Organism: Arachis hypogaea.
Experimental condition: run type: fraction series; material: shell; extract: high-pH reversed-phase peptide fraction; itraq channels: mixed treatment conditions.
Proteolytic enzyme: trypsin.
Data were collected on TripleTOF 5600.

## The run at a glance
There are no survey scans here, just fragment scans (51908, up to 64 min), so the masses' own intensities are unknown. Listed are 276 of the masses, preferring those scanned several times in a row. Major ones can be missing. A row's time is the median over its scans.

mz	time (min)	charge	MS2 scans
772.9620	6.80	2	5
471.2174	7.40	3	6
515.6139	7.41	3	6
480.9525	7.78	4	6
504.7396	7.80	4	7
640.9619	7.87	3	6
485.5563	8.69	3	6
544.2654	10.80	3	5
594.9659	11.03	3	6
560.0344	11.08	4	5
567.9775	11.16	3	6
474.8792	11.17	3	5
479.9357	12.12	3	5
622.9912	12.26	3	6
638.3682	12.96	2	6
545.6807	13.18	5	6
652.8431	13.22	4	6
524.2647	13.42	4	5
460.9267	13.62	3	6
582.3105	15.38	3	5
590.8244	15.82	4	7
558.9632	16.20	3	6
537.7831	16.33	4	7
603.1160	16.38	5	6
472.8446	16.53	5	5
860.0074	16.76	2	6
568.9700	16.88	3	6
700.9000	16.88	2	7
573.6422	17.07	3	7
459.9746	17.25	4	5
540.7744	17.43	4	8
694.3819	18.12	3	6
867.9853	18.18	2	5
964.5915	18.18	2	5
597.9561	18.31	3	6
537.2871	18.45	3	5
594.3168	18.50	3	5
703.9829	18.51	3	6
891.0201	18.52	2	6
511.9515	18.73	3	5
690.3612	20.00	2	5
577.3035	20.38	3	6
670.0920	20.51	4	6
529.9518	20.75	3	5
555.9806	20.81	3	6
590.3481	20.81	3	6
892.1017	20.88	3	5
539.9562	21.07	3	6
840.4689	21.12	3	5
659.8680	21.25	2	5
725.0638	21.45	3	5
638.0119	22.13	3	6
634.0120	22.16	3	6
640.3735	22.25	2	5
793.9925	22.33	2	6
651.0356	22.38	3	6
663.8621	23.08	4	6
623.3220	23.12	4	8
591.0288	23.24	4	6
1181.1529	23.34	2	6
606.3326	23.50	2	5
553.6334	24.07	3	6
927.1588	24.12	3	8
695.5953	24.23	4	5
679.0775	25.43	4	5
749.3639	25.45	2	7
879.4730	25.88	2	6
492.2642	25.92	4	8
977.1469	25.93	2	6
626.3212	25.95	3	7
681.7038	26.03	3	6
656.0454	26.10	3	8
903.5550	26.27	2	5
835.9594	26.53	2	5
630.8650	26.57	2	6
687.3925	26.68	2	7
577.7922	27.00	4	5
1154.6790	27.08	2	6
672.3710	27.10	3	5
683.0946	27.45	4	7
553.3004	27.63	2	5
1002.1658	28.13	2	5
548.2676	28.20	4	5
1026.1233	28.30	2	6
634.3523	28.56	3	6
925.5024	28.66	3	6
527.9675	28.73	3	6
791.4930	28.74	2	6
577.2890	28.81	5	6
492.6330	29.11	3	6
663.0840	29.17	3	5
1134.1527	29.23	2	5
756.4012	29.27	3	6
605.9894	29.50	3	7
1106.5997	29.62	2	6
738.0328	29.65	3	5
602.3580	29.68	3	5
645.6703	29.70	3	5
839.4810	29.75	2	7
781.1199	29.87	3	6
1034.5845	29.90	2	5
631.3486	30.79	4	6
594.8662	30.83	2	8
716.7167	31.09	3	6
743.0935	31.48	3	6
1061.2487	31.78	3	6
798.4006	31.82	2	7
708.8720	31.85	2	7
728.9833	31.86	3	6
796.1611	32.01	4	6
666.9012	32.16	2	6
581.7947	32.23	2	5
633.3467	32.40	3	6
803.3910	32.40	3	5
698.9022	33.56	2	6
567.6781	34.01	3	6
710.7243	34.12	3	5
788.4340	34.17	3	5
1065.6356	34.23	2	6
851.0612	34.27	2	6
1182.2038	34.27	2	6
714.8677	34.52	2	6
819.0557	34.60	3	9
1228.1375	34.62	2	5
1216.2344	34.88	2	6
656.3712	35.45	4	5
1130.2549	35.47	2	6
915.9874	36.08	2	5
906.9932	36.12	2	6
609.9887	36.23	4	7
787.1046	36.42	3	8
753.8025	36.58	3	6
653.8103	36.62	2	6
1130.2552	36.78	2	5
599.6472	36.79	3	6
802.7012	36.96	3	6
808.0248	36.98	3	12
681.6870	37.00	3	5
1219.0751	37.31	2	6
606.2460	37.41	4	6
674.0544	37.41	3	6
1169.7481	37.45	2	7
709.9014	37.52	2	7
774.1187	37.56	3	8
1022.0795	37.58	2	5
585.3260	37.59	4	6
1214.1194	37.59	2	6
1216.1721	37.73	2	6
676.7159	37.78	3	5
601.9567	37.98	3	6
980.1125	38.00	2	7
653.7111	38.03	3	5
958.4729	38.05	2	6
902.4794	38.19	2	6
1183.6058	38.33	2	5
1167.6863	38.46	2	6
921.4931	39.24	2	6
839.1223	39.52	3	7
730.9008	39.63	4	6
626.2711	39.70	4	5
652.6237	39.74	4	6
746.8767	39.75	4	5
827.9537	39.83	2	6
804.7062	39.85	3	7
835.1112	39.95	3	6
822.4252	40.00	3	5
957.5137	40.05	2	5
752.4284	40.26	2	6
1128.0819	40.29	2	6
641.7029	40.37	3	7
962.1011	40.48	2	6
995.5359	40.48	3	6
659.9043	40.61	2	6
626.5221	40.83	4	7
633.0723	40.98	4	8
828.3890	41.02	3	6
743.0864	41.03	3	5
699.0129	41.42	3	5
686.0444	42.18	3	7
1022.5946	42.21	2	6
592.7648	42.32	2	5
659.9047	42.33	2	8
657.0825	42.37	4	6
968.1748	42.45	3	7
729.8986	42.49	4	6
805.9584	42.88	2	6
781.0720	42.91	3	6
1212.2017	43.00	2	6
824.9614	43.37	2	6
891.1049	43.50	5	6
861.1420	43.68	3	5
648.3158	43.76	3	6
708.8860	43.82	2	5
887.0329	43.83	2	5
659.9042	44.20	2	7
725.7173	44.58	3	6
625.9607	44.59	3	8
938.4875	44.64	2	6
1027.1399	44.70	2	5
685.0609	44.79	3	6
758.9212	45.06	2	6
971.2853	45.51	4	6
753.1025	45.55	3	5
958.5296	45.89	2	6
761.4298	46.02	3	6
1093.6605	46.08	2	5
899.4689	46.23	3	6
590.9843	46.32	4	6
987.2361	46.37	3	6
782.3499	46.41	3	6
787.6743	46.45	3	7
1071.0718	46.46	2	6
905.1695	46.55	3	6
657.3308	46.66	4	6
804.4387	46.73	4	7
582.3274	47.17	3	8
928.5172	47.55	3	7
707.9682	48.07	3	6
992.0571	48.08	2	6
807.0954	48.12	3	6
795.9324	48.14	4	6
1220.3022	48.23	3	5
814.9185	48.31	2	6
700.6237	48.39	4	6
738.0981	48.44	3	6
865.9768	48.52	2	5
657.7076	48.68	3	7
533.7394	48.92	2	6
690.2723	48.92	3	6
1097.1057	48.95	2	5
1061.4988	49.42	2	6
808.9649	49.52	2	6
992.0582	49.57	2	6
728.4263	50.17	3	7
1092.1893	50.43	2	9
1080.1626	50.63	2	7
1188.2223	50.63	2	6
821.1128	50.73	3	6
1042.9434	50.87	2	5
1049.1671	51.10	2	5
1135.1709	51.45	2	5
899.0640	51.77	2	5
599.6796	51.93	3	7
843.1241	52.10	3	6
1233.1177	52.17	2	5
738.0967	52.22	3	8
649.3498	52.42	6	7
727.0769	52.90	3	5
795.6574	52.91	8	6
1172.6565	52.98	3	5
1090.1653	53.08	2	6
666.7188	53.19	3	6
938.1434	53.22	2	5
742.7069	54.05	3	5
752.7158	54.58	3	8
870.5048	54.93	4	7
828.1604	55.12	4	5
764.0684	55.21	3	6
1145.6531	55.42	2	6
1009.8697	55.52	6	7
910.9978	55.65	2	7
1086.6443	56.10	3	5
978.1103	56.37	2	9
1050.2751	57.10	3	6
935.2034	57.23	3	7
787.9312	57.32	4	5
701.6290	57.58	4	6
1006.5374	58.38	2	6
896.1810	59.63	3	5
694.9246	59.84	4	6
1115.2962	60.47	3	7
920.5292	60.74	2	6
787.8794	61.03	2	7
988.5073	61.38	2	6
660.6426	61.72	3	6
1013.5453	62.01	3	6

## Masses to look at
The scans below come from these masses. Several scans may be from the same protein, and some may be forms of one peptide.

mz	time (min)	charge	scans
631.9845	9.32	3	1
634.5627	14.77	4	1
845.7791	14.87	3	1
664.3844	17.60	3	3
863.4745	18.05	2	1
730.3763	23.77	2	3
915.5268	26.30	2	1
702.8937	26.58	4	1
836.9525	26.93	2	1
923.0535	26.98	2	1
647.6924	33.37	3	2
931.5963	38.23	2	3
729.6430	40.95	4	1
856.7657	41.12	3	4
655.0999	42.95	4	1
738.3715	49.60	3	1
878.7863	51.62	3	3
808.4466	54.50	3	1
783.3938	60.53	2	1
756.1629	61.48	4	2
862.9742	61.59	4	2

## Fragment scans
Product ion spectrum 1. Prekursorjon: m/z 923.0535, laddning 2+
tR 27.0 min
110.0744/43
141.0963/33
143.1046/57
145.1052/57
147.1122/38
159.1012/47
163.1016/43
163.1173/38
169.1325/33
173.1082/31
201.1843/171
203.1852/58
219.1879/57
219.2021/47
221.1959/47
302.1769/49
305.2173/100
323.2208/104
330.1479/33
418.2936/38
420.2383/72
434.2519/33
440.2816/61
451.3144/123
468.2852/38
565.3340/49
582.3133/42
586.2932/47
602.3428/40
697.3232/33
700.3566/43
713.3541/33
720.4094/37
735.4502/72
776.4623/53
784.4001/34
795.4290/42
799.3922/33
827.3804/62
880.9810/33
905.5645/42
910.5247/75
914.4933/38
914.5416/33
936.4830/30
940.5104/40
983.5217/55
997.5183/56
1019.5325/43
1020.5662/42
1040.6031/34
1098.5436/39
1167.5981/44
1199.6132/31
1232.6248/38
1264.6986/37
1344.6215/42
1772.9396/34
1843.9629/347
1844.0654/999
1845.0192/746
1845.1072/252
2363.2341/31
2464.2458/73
Proposed peptide: (itraq8)-YNMNLGLGLNK(itraq8)
P(correct): 90%
Alternative assignments: none
Annotated peaks:
* 451.31 = y1 +K(itraq8)
* 905.56 = y6
* 582.31 = b2 +(itraq8)-YN
* 713.35 = b3 +M
* 1167.60 = b8
* 440.28 = a1

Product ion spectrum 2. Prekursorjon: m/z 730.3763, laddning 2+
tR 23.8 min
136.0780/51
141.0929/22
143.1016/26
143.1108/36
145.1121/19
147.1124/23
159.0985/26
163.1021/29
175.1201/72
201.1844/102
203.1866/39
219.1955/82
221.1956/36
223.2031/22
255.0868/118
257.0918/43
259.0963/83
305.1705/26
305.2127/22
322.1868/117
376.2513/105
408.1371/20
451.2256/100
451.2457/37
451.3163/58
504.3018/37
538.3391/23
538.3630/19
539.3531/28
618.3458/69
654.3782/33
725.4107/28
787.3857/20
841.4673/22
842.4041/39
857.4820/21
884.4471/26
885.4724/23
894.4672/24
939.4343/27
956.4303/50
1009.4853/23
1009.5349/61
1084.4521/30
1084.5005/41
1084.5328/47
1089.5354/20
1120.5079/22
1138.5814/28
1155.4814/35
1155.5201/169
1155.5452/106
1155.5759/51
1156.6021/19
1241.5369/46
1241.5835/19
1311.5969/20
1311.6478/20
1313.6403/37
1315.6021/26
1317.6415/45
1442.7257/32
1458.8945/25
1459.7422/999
Proposed peptide: (itraq8)-AQNLYDEFR
P(correct): 99%
Alternative assignments: none
Annotated peaks:
* 175.12 = y1 +R
* 322.19 = y2 +F
* 451.23 = y3 +E
* 842.40 = y6 +LYD
* 956.43 = y7 +N
* 1084.50 = y8 +Q
* 376.25 = b1 +(itraq8)-A
* 504.30 = b2 +Q
* 618.35 = b3 +N
* 1009.53 = b6 +LYD
* 1138.58 = b7 +E
* 939.43 = y7-NH3
* 1459.74 = precursor
* 408.14 = internal YDE
* 136.08 = imm Y
* 305.21 = cleaved tag

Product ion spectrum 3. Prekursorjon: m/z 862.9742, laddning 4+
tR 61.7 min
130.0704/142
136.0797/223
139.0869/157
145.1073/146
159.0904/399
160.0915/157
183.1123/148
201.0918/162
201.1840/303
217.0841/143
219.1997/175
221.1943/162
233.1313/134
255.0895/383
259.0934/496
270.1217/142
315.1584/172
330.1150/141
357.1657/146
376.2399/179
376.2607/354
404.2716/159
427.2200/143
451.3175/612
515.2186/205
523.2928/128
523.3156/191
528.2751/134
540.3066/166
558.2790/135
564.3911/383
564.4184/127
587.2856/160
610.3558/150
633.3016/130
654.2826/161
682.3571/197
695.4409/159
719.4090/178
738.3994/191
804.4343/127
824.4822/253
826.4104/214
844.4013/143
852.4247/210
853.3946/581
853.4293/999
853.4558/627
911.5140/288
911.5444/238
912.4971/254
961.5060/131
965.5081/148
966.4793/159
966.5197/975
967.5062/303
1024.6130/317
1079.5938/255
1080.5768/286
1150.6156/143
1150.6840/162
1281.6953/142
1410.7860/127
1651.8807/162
Proposed peptide: (itraq8)-AFSQDLIAGGTESSAVTVEWAISEMLK(itraq8)
P(correct): 99%
Alternative assignments: none
Annotated peaks:
* 451.32 = y1 +K(itraq8)
* 564.39 = y2 +L
* 695.44 = y3 +M
* 824.48 = y4 +E
* 911.51 = y5 +S
* 1024.61 = y6 +I
* 1281.70 = y8 +WA
* 1410.79 = y9 +E
* 523.32 = b2 +(itraq8)-AF
* 610.36 = b3 +S
* 738.40 = b4 +Q
* 853.43 = b5 +D
* 966.52 = b6 +L
* 1079.59 = b7 +I
* 159.09 = imm W

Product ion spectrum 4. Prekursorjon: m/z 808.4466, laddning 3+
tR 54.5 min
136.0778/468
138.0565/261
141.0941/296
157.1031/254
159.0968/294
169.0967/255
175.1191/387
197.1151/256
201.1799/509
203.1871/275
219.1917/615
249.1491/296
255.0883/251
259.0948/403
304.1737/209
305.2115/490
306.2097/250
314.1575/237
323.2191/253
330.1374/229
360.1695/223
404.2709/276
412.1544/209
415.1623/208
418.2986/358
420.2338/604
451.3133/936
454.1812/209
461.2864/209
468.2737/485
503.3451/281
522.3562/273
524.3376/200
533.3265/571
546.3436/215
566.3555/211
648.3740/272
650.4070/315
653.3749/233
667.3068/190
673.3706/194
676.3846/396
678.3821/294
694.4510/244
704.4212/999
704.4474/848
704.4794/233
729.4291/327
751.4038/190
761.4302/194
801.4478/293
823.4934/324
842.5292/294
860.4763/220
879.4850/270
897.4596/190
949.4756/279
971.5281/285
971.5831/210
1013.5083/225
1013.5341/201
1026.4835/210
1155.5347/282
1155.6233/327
Proposed peptide: (itraq8)-DLPVLEVELDVDEMAK(itraq8)
P(correct): 90%
Alternative assignments: none
Annotated peaks:
* 451.31 = y1 +K(itraq8)
* 522.36 = y2 +A
* 897.46 = y5 +DEM
* 420.23 = b1 +(itraq8)-D
* 533.33 = b2 +L
* 842.53 = b5 +PVL
* 971.58 = b6 +E
* 305.21 = cleaved tag

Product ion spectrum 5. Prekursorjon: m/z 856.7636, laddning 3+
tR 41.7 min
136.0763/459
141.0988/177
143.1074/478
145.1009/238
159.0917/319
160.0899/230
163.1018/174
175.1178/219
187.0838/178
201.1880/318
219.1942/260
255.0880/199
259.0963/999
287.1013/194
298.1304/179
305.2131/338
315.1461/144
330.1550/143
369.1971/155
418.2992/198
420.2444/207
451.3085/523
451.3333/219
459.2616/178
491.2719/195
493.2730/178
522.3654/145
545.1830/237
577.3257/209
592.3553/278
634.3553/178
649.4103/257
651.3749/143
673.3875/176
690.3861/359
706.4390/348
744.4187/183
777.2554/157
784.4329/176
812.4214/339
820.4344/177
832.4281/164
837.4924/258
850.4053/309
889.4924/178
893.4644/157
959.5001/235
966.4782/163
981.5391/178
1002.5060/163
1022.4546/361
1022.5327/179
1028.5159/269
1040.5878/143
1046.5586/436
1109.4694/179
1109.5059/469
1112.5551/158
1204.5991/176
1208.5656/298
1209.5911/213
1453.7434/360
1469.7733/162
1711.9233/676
Proposed peptide: (itraq8)-GMVGYFSWQVSGDDTSSTLAR
P(correct): 90%
Alternative assignments: none
Annotated peaks:
* 175.12 = y1 +R
* 634.36 = y6
* 1022.45 = y10
* 1109.51 = y11 +S
* 1208.57 = y12 +V
* 493.27 = b2 +(itraq8)-GM
* 812.42 = b5 +VGY
* 959.50 = b6 +F
* 832.43 = y8-H2O
* 1028.52 = b7-H2O
* 784.43 = a5
* 136.08 = imm Y
* 159.09 = imm W
* 305.21 = cleaved tag

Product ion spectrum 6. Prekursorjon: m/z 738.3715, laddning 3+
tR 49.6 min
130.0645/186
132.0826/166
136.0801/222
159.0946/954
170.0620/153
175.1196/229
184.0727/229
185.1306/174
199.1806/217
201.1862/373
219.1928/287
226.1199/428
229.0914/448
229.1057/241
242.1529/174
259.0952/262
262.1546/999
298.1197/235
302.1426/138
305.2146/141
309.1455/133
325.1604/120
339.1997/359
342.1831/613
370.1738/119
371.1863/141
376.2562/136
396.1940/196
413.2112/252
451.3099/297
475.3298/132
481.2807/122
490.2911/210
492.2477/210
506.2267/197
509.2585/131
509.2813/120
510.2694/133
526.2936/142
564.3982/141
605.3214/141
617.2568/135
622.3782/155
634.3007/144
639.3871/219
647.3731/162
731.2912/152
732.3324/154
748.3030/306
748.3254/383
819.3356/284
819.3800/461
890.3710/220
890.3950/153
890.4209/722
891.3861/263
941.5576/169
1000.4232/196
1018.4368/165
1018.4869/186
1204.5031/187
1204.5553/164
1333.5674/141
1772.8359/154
Proposed peptide: NNLALLLQEWQAANQEDSR
P(correct): 99%
Alternative assignments: none
Annotated peaks:
* 175.12 = y1 +R
* 262.15 = y2 +S
* 506.23 = y4 +ED
* 748.33 = y6 +NQ
* 890.40 = y8 +AA
* 1018.44 = y9 +Q
* 1204.56 = y10 +W
* 1333.57 = y11 +E
* 229.09 = b2 +NN
* 342.18 = b3 +L
* 413.21 = b4 +A
* 526.29 = b5 +L
* 639.39 = b6 +L
* 617.26 = y5-NH3
* 731.29 = y6-NH3
* 396.19 = b4-NH3
* 509.28 = b5-NH3
* 159.09 = imm W

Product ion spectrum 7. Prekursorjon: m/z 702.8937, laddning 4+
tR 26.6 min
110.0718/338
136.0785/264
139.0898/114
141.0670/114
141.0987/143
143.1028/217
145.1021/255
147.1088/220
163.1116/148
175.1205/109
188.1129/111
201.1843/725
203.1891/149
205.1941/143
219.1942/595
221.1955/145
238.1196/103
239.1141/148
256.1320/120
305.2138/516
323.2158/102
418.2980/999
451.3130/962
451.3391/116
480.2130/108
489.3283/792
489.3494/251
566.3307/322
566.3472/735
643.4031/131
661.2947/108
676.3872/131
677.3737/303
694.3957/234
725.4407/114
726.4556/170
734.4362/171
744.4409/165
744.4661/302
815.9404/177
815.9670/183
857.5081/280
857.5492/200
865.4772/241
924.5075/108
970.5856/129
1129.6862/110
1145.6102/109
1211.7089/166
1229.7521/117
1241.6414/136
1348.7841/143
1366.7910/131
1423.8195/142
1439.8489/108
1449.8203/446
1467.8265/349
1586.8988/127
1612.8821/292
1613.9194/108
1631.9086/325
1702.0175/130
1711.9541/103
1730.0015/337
Proposed peptide: (itraq8)-IAPGTLLGTTHTYVVGTGAQDK(itraq8)
P(correct): 99%
Alternative assignments: none
Annotated peaks:
* 451.31 = y1 +K(itraq8)
* 566.35 = y2 +D
* 694.40 = y3 +Q
* 418.30 = b1 +(itraq8)-I
* 489.33 = b2 +A
* 643.40 = b4 +PG
* 744.47 = b5 +T
* 857.55 = b6 +L
* 1229.75 = b10
* 1366.79 = b11 +H
* 1467.83 = b12 +T
* 734.44 = b12²⁺
* 815.97 = b13²⁺ +Y
* 1730.00 = b14 +V
* 865.48 = b14²⁺
* 676.39 = y3-H2O
* 677.37 = y3-NH3
* 726.46 = b5-H2O
* 1211.71 = b10-H2O
* 1348.78 = b11-H2O
* 1449.82 = b12-H2O
* 1612.88 = b13-H2O
* 1711.95 = b14-H2O
* 1439.85 = a12
* 238.12 = internal PGT-H2O
* 239.11 = internal TH
* 256.13 = internal PGT
* 110.07 = imm H
* 136.08 = imm Y
* 305.21 = cleaved tag

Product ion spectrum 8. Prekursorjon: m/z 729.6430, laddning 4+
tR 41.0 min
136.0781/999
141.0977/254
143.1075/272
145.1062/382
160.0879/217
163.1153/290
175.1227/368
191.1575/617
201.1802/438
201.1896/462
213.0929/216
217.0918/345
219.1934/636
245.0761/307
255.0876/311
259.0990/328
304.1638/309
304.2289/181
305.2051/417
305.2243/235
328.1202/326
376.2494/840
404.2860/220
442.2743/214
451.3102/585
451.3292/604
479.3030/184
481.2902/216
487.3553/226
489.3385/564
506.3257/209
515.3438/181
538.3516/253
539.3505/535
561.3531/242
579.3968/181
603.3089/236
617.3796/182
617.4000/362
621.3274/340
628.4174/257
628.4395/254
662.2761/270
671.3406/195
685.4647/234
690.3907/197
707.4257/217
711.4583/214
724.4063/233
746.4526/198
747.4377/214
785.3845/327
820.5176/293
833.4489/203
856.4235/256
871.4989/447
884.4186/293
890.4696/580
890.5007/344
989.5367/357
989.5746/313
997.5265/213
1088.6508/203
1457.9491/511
Proposed peptide: (itraq8)-ALQESGVVVDETEFSEALQQK(itraq8)
P(correct): 90%
Alternative assignments: none
Annotated peaks:
* 451.31 = y1 +K(itraq8)
* 707.43 = y3 +QQ
* 820.52 = y4 +L
* 376.25 = b1 +(itraq8)-A
* 489.34 = b2 +L
* 617.40 = b3 +Q
* 890.50 = b6 +ESG
* 989.57 = b7 +V
* 856.42 = y12-NH3²⁺

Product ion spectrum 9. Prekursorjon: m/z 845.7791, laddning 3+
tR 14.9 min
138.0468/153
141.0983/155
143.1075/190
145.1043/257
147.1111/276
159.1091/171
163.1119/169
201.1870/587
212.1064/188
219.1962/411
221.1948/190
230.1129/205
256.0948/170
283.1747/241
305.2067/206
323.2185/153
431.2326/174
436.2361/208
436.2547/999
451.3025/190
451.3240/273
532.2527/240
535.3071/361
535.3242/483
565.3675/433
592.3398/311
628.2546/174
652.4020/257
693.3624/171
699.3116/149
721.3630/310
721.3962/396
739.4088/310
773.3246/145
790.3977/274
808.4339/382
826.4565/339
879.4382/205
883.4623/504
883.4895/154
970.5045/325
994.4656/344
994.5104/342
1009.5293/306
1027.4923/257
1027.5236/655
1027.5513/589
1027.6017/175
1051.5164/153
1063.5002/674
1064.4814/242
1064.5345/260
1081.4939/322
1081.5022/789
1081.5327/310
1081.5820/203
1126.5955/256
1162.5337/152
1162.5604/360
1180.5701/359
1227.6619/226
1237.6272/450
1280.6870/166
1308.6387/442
Proposed peptide: (itraq8)-MVGESADSVGATVGSGSSSNK(itraq8)
P(correct): 99%
Alternative assignments: none
Annotated peaks:
* 451.32 = y1 +K(itraq8)
* 565.37 = y2 +N
* 652.40 = y3 +S
* 826.46 = y5 +SS
* 883.49 = y6 +G
* 970.50 = y7 +S
* 1027.52 = y8 +G
* 1126.60 = y9 +V
* 1227.66 = y10 +T
* 436.25 = b1 +(itraq8)-M
* 535.32 = b2 +V
* 592.34 = b3 +G
* 721.40 = b4 +E
* 879.44 = b6 +SA
* 994.47 = b7 +D
* 1081.50 = b8 +S
* 1180.57 = b9 +V
* 1237.63 = b10 +G
* 1308.64 = b11 +A
* 808.43 = y5-H2O
* 1009.53 = y8-H2O
* 1280.69 = y11-H2O
* 790.40 = b5-H2O
* 1063.50 = b8-H2O
* 1162.56 = b9-H2O
* 230.11 = internal GAT

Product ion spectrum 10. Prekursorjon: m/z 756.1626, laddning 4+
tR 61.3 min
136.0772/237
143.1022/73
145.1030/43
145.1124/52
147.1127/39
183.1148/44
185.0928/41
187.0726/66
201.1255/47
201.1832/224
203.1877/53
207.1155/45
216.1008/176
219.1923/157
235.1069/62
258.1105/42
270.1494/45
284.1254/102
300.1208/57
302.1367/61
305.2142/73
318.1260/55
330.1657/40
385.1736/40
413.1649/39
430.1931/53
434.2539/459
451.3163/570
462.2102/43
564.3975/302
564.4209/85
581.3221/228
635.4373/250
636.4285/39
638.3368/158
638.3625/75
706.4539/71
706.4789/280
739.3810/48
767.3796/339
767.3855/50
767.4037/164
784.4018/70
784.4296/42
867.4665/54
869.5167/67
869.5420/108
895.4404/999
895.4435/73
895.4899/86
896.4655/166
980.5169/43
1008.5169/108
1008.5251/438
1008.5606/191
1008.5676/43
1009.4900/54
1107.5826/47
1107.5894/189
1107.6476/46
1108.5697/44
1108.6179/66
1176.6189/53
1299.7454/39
Proposed peptide: (itraq8)-EFGEQLVSQVDSVTTDLYAALK(itraq8)
P(correct): 99%
Alternative assignments: none
Annotated peaks:
* 451.32 = y1 +K(itraq8)
* 564.40 = y2 +L
* 635.44 = y3 +A
* 706.48 = y4 +A
* 869.54 = y5 +Y
* 1299.75 = y9
* 434.25 = b1 +(itraq8)-E
* 581.32 = b2 +F
* 638.34 = b3 +G
* 767.39 = b4 +E
* 895.44 = b5 +Q
* 1008.53 = b6 +L
* 1107.59 = b7 +V
* 1176.62 = b8-H2O
* 187.07 = internal GE
* 235.11 = internal YA
* 300.12 = internal TTD-H2O
* 318.13 = internal TTD
* 330.17 = internal TDL
* 430.19 = internal SQVD
* 136.08 = imm Y
* 305.21 = cleaved tag

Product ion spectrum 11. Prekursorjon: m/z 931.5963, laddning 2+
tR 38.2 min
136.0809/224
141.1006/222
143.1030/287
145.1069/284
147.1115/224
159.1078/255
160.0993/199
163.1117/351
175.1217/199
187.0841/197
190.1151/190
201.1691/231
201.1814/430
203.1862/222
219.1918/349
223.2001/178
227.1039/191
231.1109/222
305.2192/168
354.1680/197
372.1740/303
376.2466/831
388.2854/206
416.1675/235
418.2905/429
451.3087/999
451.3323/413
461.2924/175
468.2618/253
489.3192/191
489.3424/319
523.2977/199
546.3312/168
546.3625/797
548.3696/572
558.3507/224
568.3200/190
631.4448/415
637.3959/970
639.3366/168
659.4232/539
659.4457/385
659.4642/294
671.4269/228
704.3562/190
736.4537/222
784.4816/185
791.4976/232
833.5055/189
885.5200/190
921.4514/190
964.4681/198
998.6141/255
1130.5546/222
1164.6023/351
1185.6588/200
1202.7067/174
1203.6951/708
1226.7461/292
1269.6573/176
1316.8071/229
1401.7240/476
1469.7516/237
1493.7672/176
Proposed peptide: (itraq8)-ALGLPEIQVWK(itraq8)
P(correct): 99%
Alternative assignments: none
Annotated peaks:
* 637.40 = y2 +WK(itraq8)
* 736.45 = y3 +V
* 1203.70 = y7
* 1316.81 = y8 +L
* 376.25 = b1 +(itraq8)-A
* 489.34 = b2 +L
* 546.36 = b3 +G
* 659.45 = b4 +L
* 885.52 = b6 +PE
* 998.61 = b7 +I
* 631.44 = a4

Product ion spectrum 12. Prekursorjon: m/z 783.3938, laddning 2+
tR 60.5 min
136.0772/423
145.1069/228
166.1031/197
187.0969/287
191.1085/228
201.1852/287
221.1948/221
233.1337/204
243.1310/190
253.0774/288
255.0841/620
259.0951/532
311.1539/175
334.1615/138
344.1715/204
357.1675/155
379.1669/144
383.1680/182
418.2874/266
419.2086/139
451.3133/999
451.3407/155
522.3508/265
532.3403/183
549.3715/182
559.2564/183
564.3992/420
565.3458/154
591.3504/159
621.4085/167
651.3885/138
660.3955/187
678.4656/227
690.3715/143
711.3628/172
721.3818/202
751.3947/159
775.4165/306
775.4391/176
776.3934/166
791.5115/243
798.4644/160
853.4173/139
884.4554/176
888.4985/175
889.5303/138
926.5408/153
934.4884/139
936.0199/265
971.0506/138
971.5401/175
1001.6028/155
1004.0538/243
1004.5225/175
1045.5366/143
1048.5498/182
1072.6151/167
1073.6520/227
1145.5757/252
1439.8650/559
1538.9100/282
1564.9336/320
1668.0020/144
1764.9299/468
Proposed peptide: no peptide assigned

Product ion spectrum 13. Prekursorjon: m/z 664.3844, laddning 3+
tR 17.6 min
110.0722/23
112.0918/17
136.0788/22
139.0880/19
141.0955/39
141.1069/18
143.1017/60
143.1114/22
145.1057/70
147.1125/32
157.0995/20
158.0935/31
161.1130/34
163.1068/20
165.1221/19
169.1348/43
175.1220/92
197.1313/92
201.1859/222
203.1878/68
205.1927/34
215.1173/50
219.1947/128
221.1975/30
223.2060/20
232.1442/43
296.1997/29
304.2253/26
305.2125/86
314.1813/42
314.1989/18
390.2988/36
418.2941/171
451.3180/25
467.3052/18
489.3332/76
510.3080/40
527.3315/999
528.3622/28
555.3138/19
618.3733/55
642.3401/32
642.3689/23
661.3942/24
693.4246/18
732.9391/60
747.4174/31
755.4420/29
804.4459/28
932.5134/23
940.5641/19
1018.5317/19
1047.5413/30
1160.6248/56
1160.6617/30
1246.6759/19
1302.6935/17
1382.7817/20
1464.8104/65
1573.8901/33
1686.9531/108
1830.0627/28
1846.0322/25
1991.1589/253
Proposed peptide: (itraq8)-LAEEGK(itraq8)LDPVVGR
P(correct): 99%
Alternative assignments: none
Annotated peaks:
* 175.12 = y1 +R
* 232.14 = y2 +G
* 527.33 = y5 +PVV
* 642.37 = y6 +D
* 755.44 = y7 +L
* 1573.89 = y12
* 418.29 = b1 +(itraq8)-L
* 489.33 = b2 +A
* 618.37 = b3 +E
* 747.42 = b4 +E
* 804.45 = b5 +G
* 732.94 = b8²⁺ +K(itraq8)LD
* 158.09 = y1-NH3
* 215.12 = y2-NH3
* 314.18 = y3-NH3
* 510.31 = y5-NH3
* 390.30 = a1
* 157.10 = internal VG
* 296.20 = internal PVV
* 305.21 = cleaved tag

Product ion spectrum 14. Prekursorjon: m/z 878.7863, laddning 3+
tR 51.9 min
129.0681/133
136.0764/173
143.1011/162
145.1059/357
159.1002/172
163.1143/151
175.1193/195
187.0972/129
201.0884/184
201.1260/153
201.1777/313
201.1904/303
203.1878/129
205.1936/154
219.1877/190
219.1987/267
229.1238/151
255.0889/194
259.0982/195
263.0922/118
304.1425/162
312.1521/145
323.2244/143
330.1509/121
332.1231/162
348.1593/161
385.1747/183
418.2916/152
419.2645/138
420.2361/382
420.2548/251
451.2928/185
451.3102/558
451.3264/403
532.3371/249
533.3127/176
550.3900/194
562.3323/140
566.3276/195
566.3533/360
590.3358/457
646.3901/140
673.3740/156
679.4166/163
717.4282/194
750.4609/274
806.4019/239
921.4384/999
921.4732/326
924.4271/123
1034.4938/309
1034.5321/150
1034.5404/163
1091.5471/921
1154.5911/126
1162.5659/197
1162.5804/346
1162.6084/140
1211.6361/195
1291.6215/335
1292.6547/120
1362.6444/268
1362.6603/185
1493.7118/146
Proposed peptide: (itraq8)-DGLTDDLGAEAMMMEALDK(itraq8)
P(correct): 99%
Alternative assignments: none
Annotated peaks:
* 451.31 = y1 +K(itraq8)
* 679.42 = y3 +LD
* 750.46 = y4 +A
* 420.24 = b1 +(itraq8)-D
* 590.34 = b3 +GL
* 806.40 = b5 +TD
* 921.44 = b6 +D
* 1034.53 = b7 +L
* 1091.55 = b8 +G
* 1162.58 = b9 +A
* 1291.62 = b10 +E
* 1362.66 = b11 +A
* 1493.71 = b12 +M
* 673.37 = b4-H2O
* 332.12 = internal EAM

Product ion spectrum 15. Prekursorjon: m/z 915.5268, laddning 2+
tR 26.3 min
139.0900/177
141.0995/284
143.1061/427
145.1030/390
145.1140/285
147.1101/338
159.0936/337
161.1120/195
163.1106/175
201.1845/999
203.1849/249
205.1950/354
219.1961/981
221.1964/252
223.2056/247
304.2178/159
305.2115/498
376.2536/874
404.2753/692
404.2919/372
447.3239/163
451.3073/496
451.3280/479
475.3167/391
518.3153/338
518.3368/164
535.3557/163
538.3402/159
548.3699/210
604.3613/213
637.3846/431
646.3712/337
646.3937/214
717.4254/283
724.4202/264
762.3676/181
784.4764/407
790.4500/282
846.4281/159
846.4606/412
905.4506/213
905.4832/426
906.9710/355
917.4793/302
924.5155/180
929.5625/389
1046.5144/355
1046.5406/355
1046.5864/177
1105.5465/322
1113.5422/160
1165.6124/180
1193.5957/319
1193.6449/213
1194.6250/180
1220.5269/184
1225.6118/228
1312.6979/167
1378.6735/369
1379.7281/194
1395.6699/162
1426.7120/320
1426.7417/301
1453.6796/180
Proposed peptide: (itraq8)-VNQAEAEFWK(itraq8)
P(correct): 99%
Alternative assignments: none
Annotated peaks:
* 784.48 = y3 +FWK(itraq8)
* 1312.70 = y8
* 1426.71 = y9 +N
* 404.28 = b1 +(itraq8)-V
* 518.32 = b2 +N
* 646.39 = b3 +Q
* 717.43 = b4 +A
* 846.46 = b5 +E
* 1046.54 = b7 +AE
* 1193.60 = b8 +F
* 1165.61 = a8
* 159.09 = imm W
* 305.21 = cleaved tag

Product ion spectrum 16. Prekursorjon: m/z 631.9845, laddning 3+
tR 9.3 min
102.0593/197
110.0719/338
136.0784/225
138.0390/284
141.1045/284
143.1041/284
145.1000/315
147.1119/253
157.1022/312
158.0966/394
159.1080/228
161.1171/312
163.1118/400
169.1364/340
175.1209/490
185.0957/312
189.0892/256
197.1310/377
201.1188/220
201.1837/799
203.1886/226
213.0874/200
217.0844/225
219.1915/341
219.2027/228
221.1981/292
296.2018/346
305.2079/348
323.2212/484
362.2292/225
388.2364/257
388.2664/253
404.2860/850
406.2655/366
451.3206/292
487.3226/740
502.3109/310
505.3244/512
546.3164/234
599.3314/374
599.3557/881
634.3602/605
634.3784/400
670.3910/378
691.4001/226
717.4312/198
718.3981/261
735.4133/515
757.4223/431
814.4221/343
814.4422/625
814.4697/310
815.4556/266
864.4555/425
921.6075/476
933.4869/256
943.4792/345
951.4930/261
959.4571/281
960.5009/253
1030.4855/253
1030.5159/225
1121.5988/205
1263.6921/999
Proposed peptide: (itraq8)-VTETESEGSAPVVER
P(correct): 99%
Alternative assignments: none
Annotated peaks:
* 175.12 = y1 +R
* 599.36 = y5
* 670.39 = y6 +A
* 757.42 = y7 +S
* 814.44 = y8 +G
* 943.48 = y9 +E
* 1030.52 = y10 +S
* 404.29 = b1 +(itraq8)-V
* 505.32 = b2 +T
* 634.38 = b3 +E
* 735.41 = b4 +T
* 864.46 = b5 +E
* 951.49 = b6 +S
* 487.32 = b2-H2O
* 933.49 = b6-H2O

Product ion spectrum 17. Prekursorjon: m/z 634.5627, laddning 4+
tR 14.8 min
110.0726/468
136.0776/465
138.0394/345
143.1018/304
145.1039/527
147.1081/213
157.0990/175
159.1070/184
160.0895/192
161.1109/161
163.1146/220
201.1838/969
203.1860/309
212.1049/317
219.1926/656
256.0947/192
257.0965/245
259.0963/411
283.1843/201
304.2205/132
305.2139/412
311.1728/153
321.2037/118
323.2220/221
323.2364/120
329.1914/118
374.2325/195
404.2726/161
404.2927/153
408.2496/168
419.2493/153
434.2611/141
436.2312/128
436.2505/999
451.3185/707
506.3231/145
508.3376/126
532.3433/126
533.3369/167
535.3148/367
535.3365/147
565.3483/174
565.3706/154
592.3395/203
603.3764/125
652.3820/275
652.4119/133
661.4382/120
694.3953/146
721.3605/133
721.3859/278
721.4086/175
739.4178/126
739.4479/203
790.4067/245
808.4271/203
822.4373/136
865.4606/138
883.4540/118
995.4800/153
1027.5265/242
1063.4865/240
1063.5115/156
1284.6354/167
The same neutral mass as scan 9, at another charge and at about the same time. Recurring here: that scan's b1, b2, b3, b4, y1, y2 and y8.
Proposed peptide: (itraq8)-MVGESADSVGATVGSGSSSNK(itraq8)
P(correct): 99%
Alternative assignments: none
Annotated peaks:
* 451.32 = y1 +K(itraq8)
* 565.37 = y2 +N
* 283.18 = y2²⁺
* 652.38 = y3 +S
* 739.42 = y4 +S
* 1027.53 = y8
* 436.25 = b1 +(itraq8)-M
* 535.31 = b2 +V
* 592.34 = b3 +G
* 721.39 = b4 +E
* 808.43 = b5 +S
* 721.41 = y4-H2O
* 865.46 = y6-H2O
* 790.41 = b5-H2O
* 1063.51 = b8-H2O
* 408.25 = a1

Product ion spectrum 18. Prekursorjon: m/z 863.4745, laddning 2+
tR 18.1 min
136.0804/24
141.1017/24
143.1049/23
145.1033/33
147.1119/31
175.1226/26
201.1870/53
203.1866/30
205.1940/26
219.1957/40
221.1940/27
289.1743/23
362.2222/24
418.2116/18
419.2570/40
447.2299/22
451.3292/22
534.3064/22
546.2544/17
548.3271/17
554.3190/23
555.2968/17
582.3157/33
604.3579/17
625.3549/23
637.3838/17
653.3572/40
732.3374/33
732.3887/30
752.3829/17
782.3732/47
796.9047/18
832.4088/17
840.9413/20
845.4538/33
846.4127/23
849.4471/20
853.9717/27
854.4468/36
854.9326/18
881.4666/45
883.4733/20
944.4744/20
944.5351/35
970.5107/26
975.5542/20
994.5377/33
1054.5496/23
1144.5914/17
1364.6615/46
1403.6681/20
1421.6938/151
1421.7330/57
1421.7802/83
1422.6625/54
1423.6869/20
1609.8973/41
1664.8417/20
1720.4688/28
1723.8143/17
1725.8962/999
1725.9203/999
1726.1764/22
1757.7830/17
Proposed peptide: (itraq8)-GGYAEVLSVQENR
P(correct): 90%
Alternative assignments: none
Annotated peaks:
* 418.21 = y3 +ENR
* 546.25 = y4 +Q
* 845.45 = y7 +LSV
* 1144.59 = y10 +AEV
* 1364.66 = y12 +GY
* 419.26 = b2 +(itraq8)-GG
* 582.32 = b3 +Y
* 653.36 = b4 +A
* 881.47 = b6 +EV
* 994.54 = b7 +L
* 554.32 = a3
* 854.45 = precursor-H2O²⁺
* 854.93 = precursor-NH3²⁺
* 1725.90 = precursor

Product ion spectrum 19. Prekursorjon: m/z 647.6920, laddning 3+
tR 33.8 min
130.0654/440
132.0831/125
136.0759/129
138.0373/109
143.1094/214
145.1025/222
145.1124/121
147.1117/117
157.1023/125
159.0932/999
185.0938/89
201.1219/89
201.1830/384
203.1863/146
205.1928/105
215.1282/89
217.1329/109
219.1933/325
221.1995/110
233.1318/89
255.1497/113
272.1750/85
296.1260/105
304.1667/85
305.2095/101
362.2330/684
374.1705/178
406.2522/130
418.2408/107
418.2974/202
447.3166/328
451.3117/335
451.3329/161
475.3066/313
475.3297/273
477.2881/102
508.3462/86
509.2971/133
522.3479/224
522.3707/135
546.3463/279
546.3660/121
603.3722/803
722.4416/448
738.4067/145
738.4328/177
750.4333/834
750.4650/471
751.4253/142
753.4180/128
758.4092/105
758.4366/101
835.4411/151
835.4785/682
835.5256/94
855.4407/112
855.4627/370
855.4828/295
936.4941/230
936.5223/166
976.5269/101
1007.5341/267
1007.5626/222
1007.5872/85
Proposed peptide: (itraq8)-GLAGFWAVPSEAK(itraq8)
P(correct): 99%
Alternative assignments: none
Annotated peaks:
* 451.31 = y1 +K(itraq8)
* 522.35 = y2 +A
* 738.43 = y4 +SE
* 835.48 = y5 +P
* 418.24 = y5²⁺
* 362.23 = b1 +(itraq8)-G
* 475.31 = b2 +L
* 546.35 = b3 +A
* 603.37 = b4 +G
* 750.43 = b5 +F
* 936.52 = b6 +W
* 1007.56 = b7 +A
* 447.32 = a2
* 722.44 = a5
* 159.09 = imm W
* 305.21 = cleaved tag

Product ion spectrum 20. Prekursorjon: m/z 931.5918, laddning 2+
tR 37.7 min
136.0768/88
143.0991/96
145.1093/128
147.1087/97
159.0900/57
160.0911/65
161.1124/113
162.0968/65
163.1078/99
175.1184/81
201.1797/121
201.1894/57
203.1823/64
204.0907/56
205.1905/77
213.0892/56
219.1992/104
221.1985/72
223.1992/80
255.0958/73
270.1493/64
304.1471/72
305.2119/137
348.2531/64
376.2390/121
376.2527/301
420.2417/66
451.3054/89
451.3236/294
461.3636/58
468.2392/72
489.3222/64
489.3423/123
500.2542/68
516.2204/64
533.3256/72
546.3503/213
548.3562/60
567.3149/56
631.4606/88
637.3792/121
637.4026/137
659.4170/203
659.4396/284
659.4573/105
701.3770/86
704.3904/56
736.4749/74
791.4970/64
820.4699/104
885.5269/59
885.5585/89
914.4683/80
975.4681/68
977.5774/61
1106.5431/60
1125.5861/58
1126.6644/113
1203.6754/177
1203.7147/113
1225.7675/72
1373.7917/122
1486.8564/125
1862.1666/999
The same precursor as scan 11. The peaks in common include scan 11's b1, b2, b3, b4, b6, y2 and y7.
Proposed peptide: (itraq8)-ALGLPEIQVWK(itraq8)
P(correct): 99%
Alternative assignments: none
Annotated peaks:
* 451.32 = y1 +K(itraq8)
* 637.40 = y2 +W
* 736.47 = y3 +V
* 1203.71 = y7
* 1373.79 = y9 +GL
* 376.25 = b1 +(itraq8)-A
* 489.34 = b2 +L
* 546.35 = b3 +G
* 659.44 = b4 +L
* 885.53 = b6 +PE
* 1126.66 = b8 +IQ
* 1225.77 = b9 +V
* 348.25 = a1
* 567.31 = internal PEIQV
* 159.09 = imm W

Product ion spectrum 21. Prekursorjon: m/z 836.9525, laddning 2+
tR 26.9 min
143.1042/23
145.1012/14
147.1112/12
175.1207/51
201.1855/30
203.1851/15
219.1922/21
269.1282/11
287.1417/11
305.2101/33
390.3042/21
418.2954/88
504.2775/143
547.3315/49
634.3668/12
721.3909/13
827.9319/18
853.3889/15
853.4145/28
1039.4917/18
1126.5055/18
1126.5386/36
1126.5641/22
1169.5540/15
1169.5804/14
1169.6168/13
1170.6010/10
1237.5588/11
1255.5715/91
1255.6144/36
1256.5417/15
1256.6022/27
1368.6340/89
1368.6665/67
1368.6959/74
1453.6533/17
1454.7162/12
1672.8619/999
Proposed peptide: (itraq8)-IESSVSFDSLER
P(correct): 99%
Alternative assignments: none
Annotated peaks:
* 175.12 = y1 +R
* 504.28 = y4 +SLE
* 853.41 = y7 +SFD
* 1039.49 = y9 +SV
* 1126.54 = y10 +S
* 1255.57 = y11 +E
* 418.30 = b1 +(itraq8)-I
* 547.33 = b2 +E
* 634.37 = b3 +S
* 721.39 = b4 +S
* 1169.62 = b8
* 1237.56 = y11-H2O
* 390.30 = a1
* 827.93 = precursor-H2O²⁺
* 1672.86 = precursor
* 305.21 = cleaved tag

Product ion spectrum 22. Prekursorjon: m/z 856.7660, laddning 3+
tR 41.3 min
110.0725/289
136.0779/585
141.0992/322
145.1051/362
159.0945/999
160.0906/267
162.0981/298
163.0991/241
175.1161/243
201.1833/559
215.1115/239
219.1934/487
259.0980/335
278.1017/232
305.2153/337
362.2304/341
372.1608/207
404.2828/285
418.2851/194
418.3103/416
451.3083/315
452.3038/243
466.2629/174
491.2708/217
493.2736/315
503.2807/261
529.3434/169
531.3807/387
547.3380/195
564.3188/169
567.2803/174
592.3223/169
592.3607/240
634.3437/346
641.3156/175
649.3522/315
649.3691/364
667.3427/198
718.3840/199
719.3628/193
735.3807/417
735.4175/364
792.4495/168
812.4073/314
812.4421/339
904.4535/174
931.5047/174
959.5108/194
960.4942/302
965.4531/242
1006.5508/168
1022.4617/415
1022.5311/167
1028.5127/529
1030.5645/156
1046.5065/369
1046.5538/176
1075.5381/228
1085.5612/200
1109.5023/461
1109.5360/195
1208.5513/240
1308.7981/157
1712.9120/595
Same precursor as scan 5 and at about the same time. The peaks in common include that scan's b2, b6, y1, y6, y10, y11 and y12.
Proposed peptide: (itraq8)-GMVGYFSWQVSGDDTSSTLAR
P(correct): 99%
Alternative assignments: none
Annotated peaks:
* 175.12 = y1 +R
* 634.34 = y6
* 965.45 = y9 +DDT
* 1022.46 = y10 +G
* 1109.50 = y11 +S
* 1208.55 = y12 +V
* 362.23 = b1 +(itraq8)-G
* 493.27 = b2 +M
* 649.37 = b4 +VG
* 812.44 = b5 +Y
* 959.51 = b6 +F
* 718.38 = y7-NH3
* 1028.51 = b7-H2O
* 136.08 = imm Y
* 159.09 = imm W

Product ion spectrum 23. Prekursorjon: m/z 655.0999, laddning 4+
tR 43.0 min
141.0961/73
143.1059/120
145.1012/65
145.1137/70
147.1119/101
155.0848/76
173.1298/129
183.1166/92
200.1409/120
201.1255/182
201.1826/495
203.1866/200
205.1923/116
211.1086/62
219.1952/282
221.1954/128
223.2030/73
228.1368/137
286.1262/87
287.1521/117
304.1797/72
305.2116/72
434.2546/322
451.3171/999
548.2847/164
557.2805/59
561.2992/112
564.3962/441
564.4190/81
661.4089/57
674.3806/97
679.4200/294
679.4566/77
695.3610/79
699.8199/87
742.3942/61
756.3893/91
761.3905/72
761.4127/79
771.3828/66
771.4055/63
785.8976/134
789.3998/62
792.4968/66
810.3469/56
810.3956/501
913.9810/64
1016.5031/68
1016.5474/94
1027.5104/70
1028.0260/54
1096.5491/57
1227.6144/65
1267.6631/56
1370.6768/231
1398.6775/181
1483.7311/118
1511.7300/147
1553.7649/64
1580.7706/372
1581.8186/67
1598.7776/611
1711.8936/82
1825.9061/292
Proposed peptide: unassigned

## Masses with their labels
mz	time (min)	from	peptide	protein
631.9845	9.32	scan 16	(itraq8)-VTETESEGSAPVVER	MalT-like TPR region domain-containing protein (A0A444ZNK0)
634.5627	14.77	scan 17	(itraq8)-MVGESADSVGATVGSGSSSNK(itraq8)	a variant or close relative of Clp R domain-containing protein (A0A445C1V2)
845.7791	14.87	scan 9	(itraq8)-MVGESADSVGATVGSGSSSNK(itraq8)	a variant or close relative of Clp R domain-containing protein (A0A445C1V2)
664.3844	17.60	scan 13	(itraq8)-LAEEGK(itraq8)LDPVVGR	Clp R domain-containing protein (A0A445C1V2)
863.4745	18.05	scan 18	(itraq8)-GGYAEVLSVQENR	MalT-like TPR region domain-containing protein (A0A444ZNK0)
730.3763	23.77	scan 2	(itraq8)-AQNLYDEFR	4-alpha-glucanotransferase (A0A445B5M7)
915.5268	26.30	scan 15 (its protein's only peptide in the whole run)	(itraq8)-VNQAEAEFWK(itraq8)	FAD-binding PCMH-type domain-containing protein (A0A445EDF0) (rests on one peptide)
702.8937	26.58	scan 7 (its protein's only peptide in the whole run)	(itraq8)-IAPGTLLGTTHTYVVGTGAQDK(itraq8)	PSP proline-rich domain-containing protein (A0A444WYE0) (rests on one peptide)
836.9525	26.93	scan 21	(itraq8)-IESSVSFDSLER	4-alpha-glucanotransferase (A0A445B5M7)
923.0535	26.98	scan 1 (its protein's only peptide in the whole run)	(itraq8)-YNMNLGLGLNK(itraq8)	Aminotransferase class V domain-containing protein (A0A445C415) (rests on one peptide)
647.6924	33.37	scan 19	(itraq8)-GLAGFWAVPSEAK(itraq8)	4-alpha-glucanotransferase (A0A445B5M7)
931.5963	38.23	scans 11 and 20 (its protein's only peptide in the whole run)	(itraq8)-ALGLPEIQVWK(itraq8)	aspartate kinase (A0A444YS48) (rests on one peptide)
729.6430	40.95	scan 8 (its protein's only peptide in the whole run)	(itraq8)-ALQESGVVVDETEFSEALQQK(itraq8)	U1-type domain-containing protein (A0A445EPC5) (rests on one peptide)
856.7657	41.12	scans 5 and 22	(itraq8)-GMVGYFSWQVSGDDTSSTLAR	GH18 domain-containing protein (A0A445EMV1)
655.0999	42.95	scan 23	unlabelled	-
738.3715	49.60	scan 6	NNLALLLQEWQAANQEDSR	GH18 domain-containing protein (A0A445EMV1)
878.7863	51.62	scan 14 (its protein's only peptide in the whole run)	(itraq8)-DGLTDDLGAEAMMMEALDK(itraq8)	ATP synthase 24 kDa subunit, mitochondrial (A0A444ZXJ8) (rests on one peptide)
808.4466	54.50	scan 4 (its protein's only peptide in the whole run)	(itraq8)-DLPVLEVELDVDEMAK(itraq8)	Peptidase S26 domain-containing protein (A0A445EFV3) (rests on one peptide)
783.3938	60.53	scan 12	unlabelled	-
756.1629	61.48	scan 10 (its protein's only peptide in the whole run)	(itraq8)-EFGEQLVSQVDSVTTDLYAALK(itraq8)	glutathione transferase (A0A445EDT6) (rests on one peptide)
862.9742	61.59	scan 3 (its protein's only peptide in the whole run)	(itraq8)-AFSQDLIAGGTESSAVTVEWAISEMLK(itraq8)	Flavonoid 3'-monooxygenase (A0A444XH27) (rests on one peptide)

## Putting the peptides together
- Scans 2, 19 and 21: 3 peptides of 4-alpha-glucanotransferase (Ahy_A10g048682, A0A445B5M7). These scans cover residues 363-371, 377-389 and 550-561 of its 576 residues.
- Scans 5, 6 and 22: 2 peptides of GH18 domain-containing protein (Ahy_A01g001338, A0A445EMV1). These scans cover residues 149-167 and 342-362 of its 387 residues.
- Scans 9, 13 and 17: 2 peptides of Clp R domain-containing protein (Ahy_A08g041178, A0A445C1V2) or of its close relatives.
- Scans 16 and 18: 2 peptides of MalT-like TPR region domain-containing protein (Ahy_B04g072682, A0A444ZNK0). These scans cover residues 360-374 and 383-395 of its 440 residues.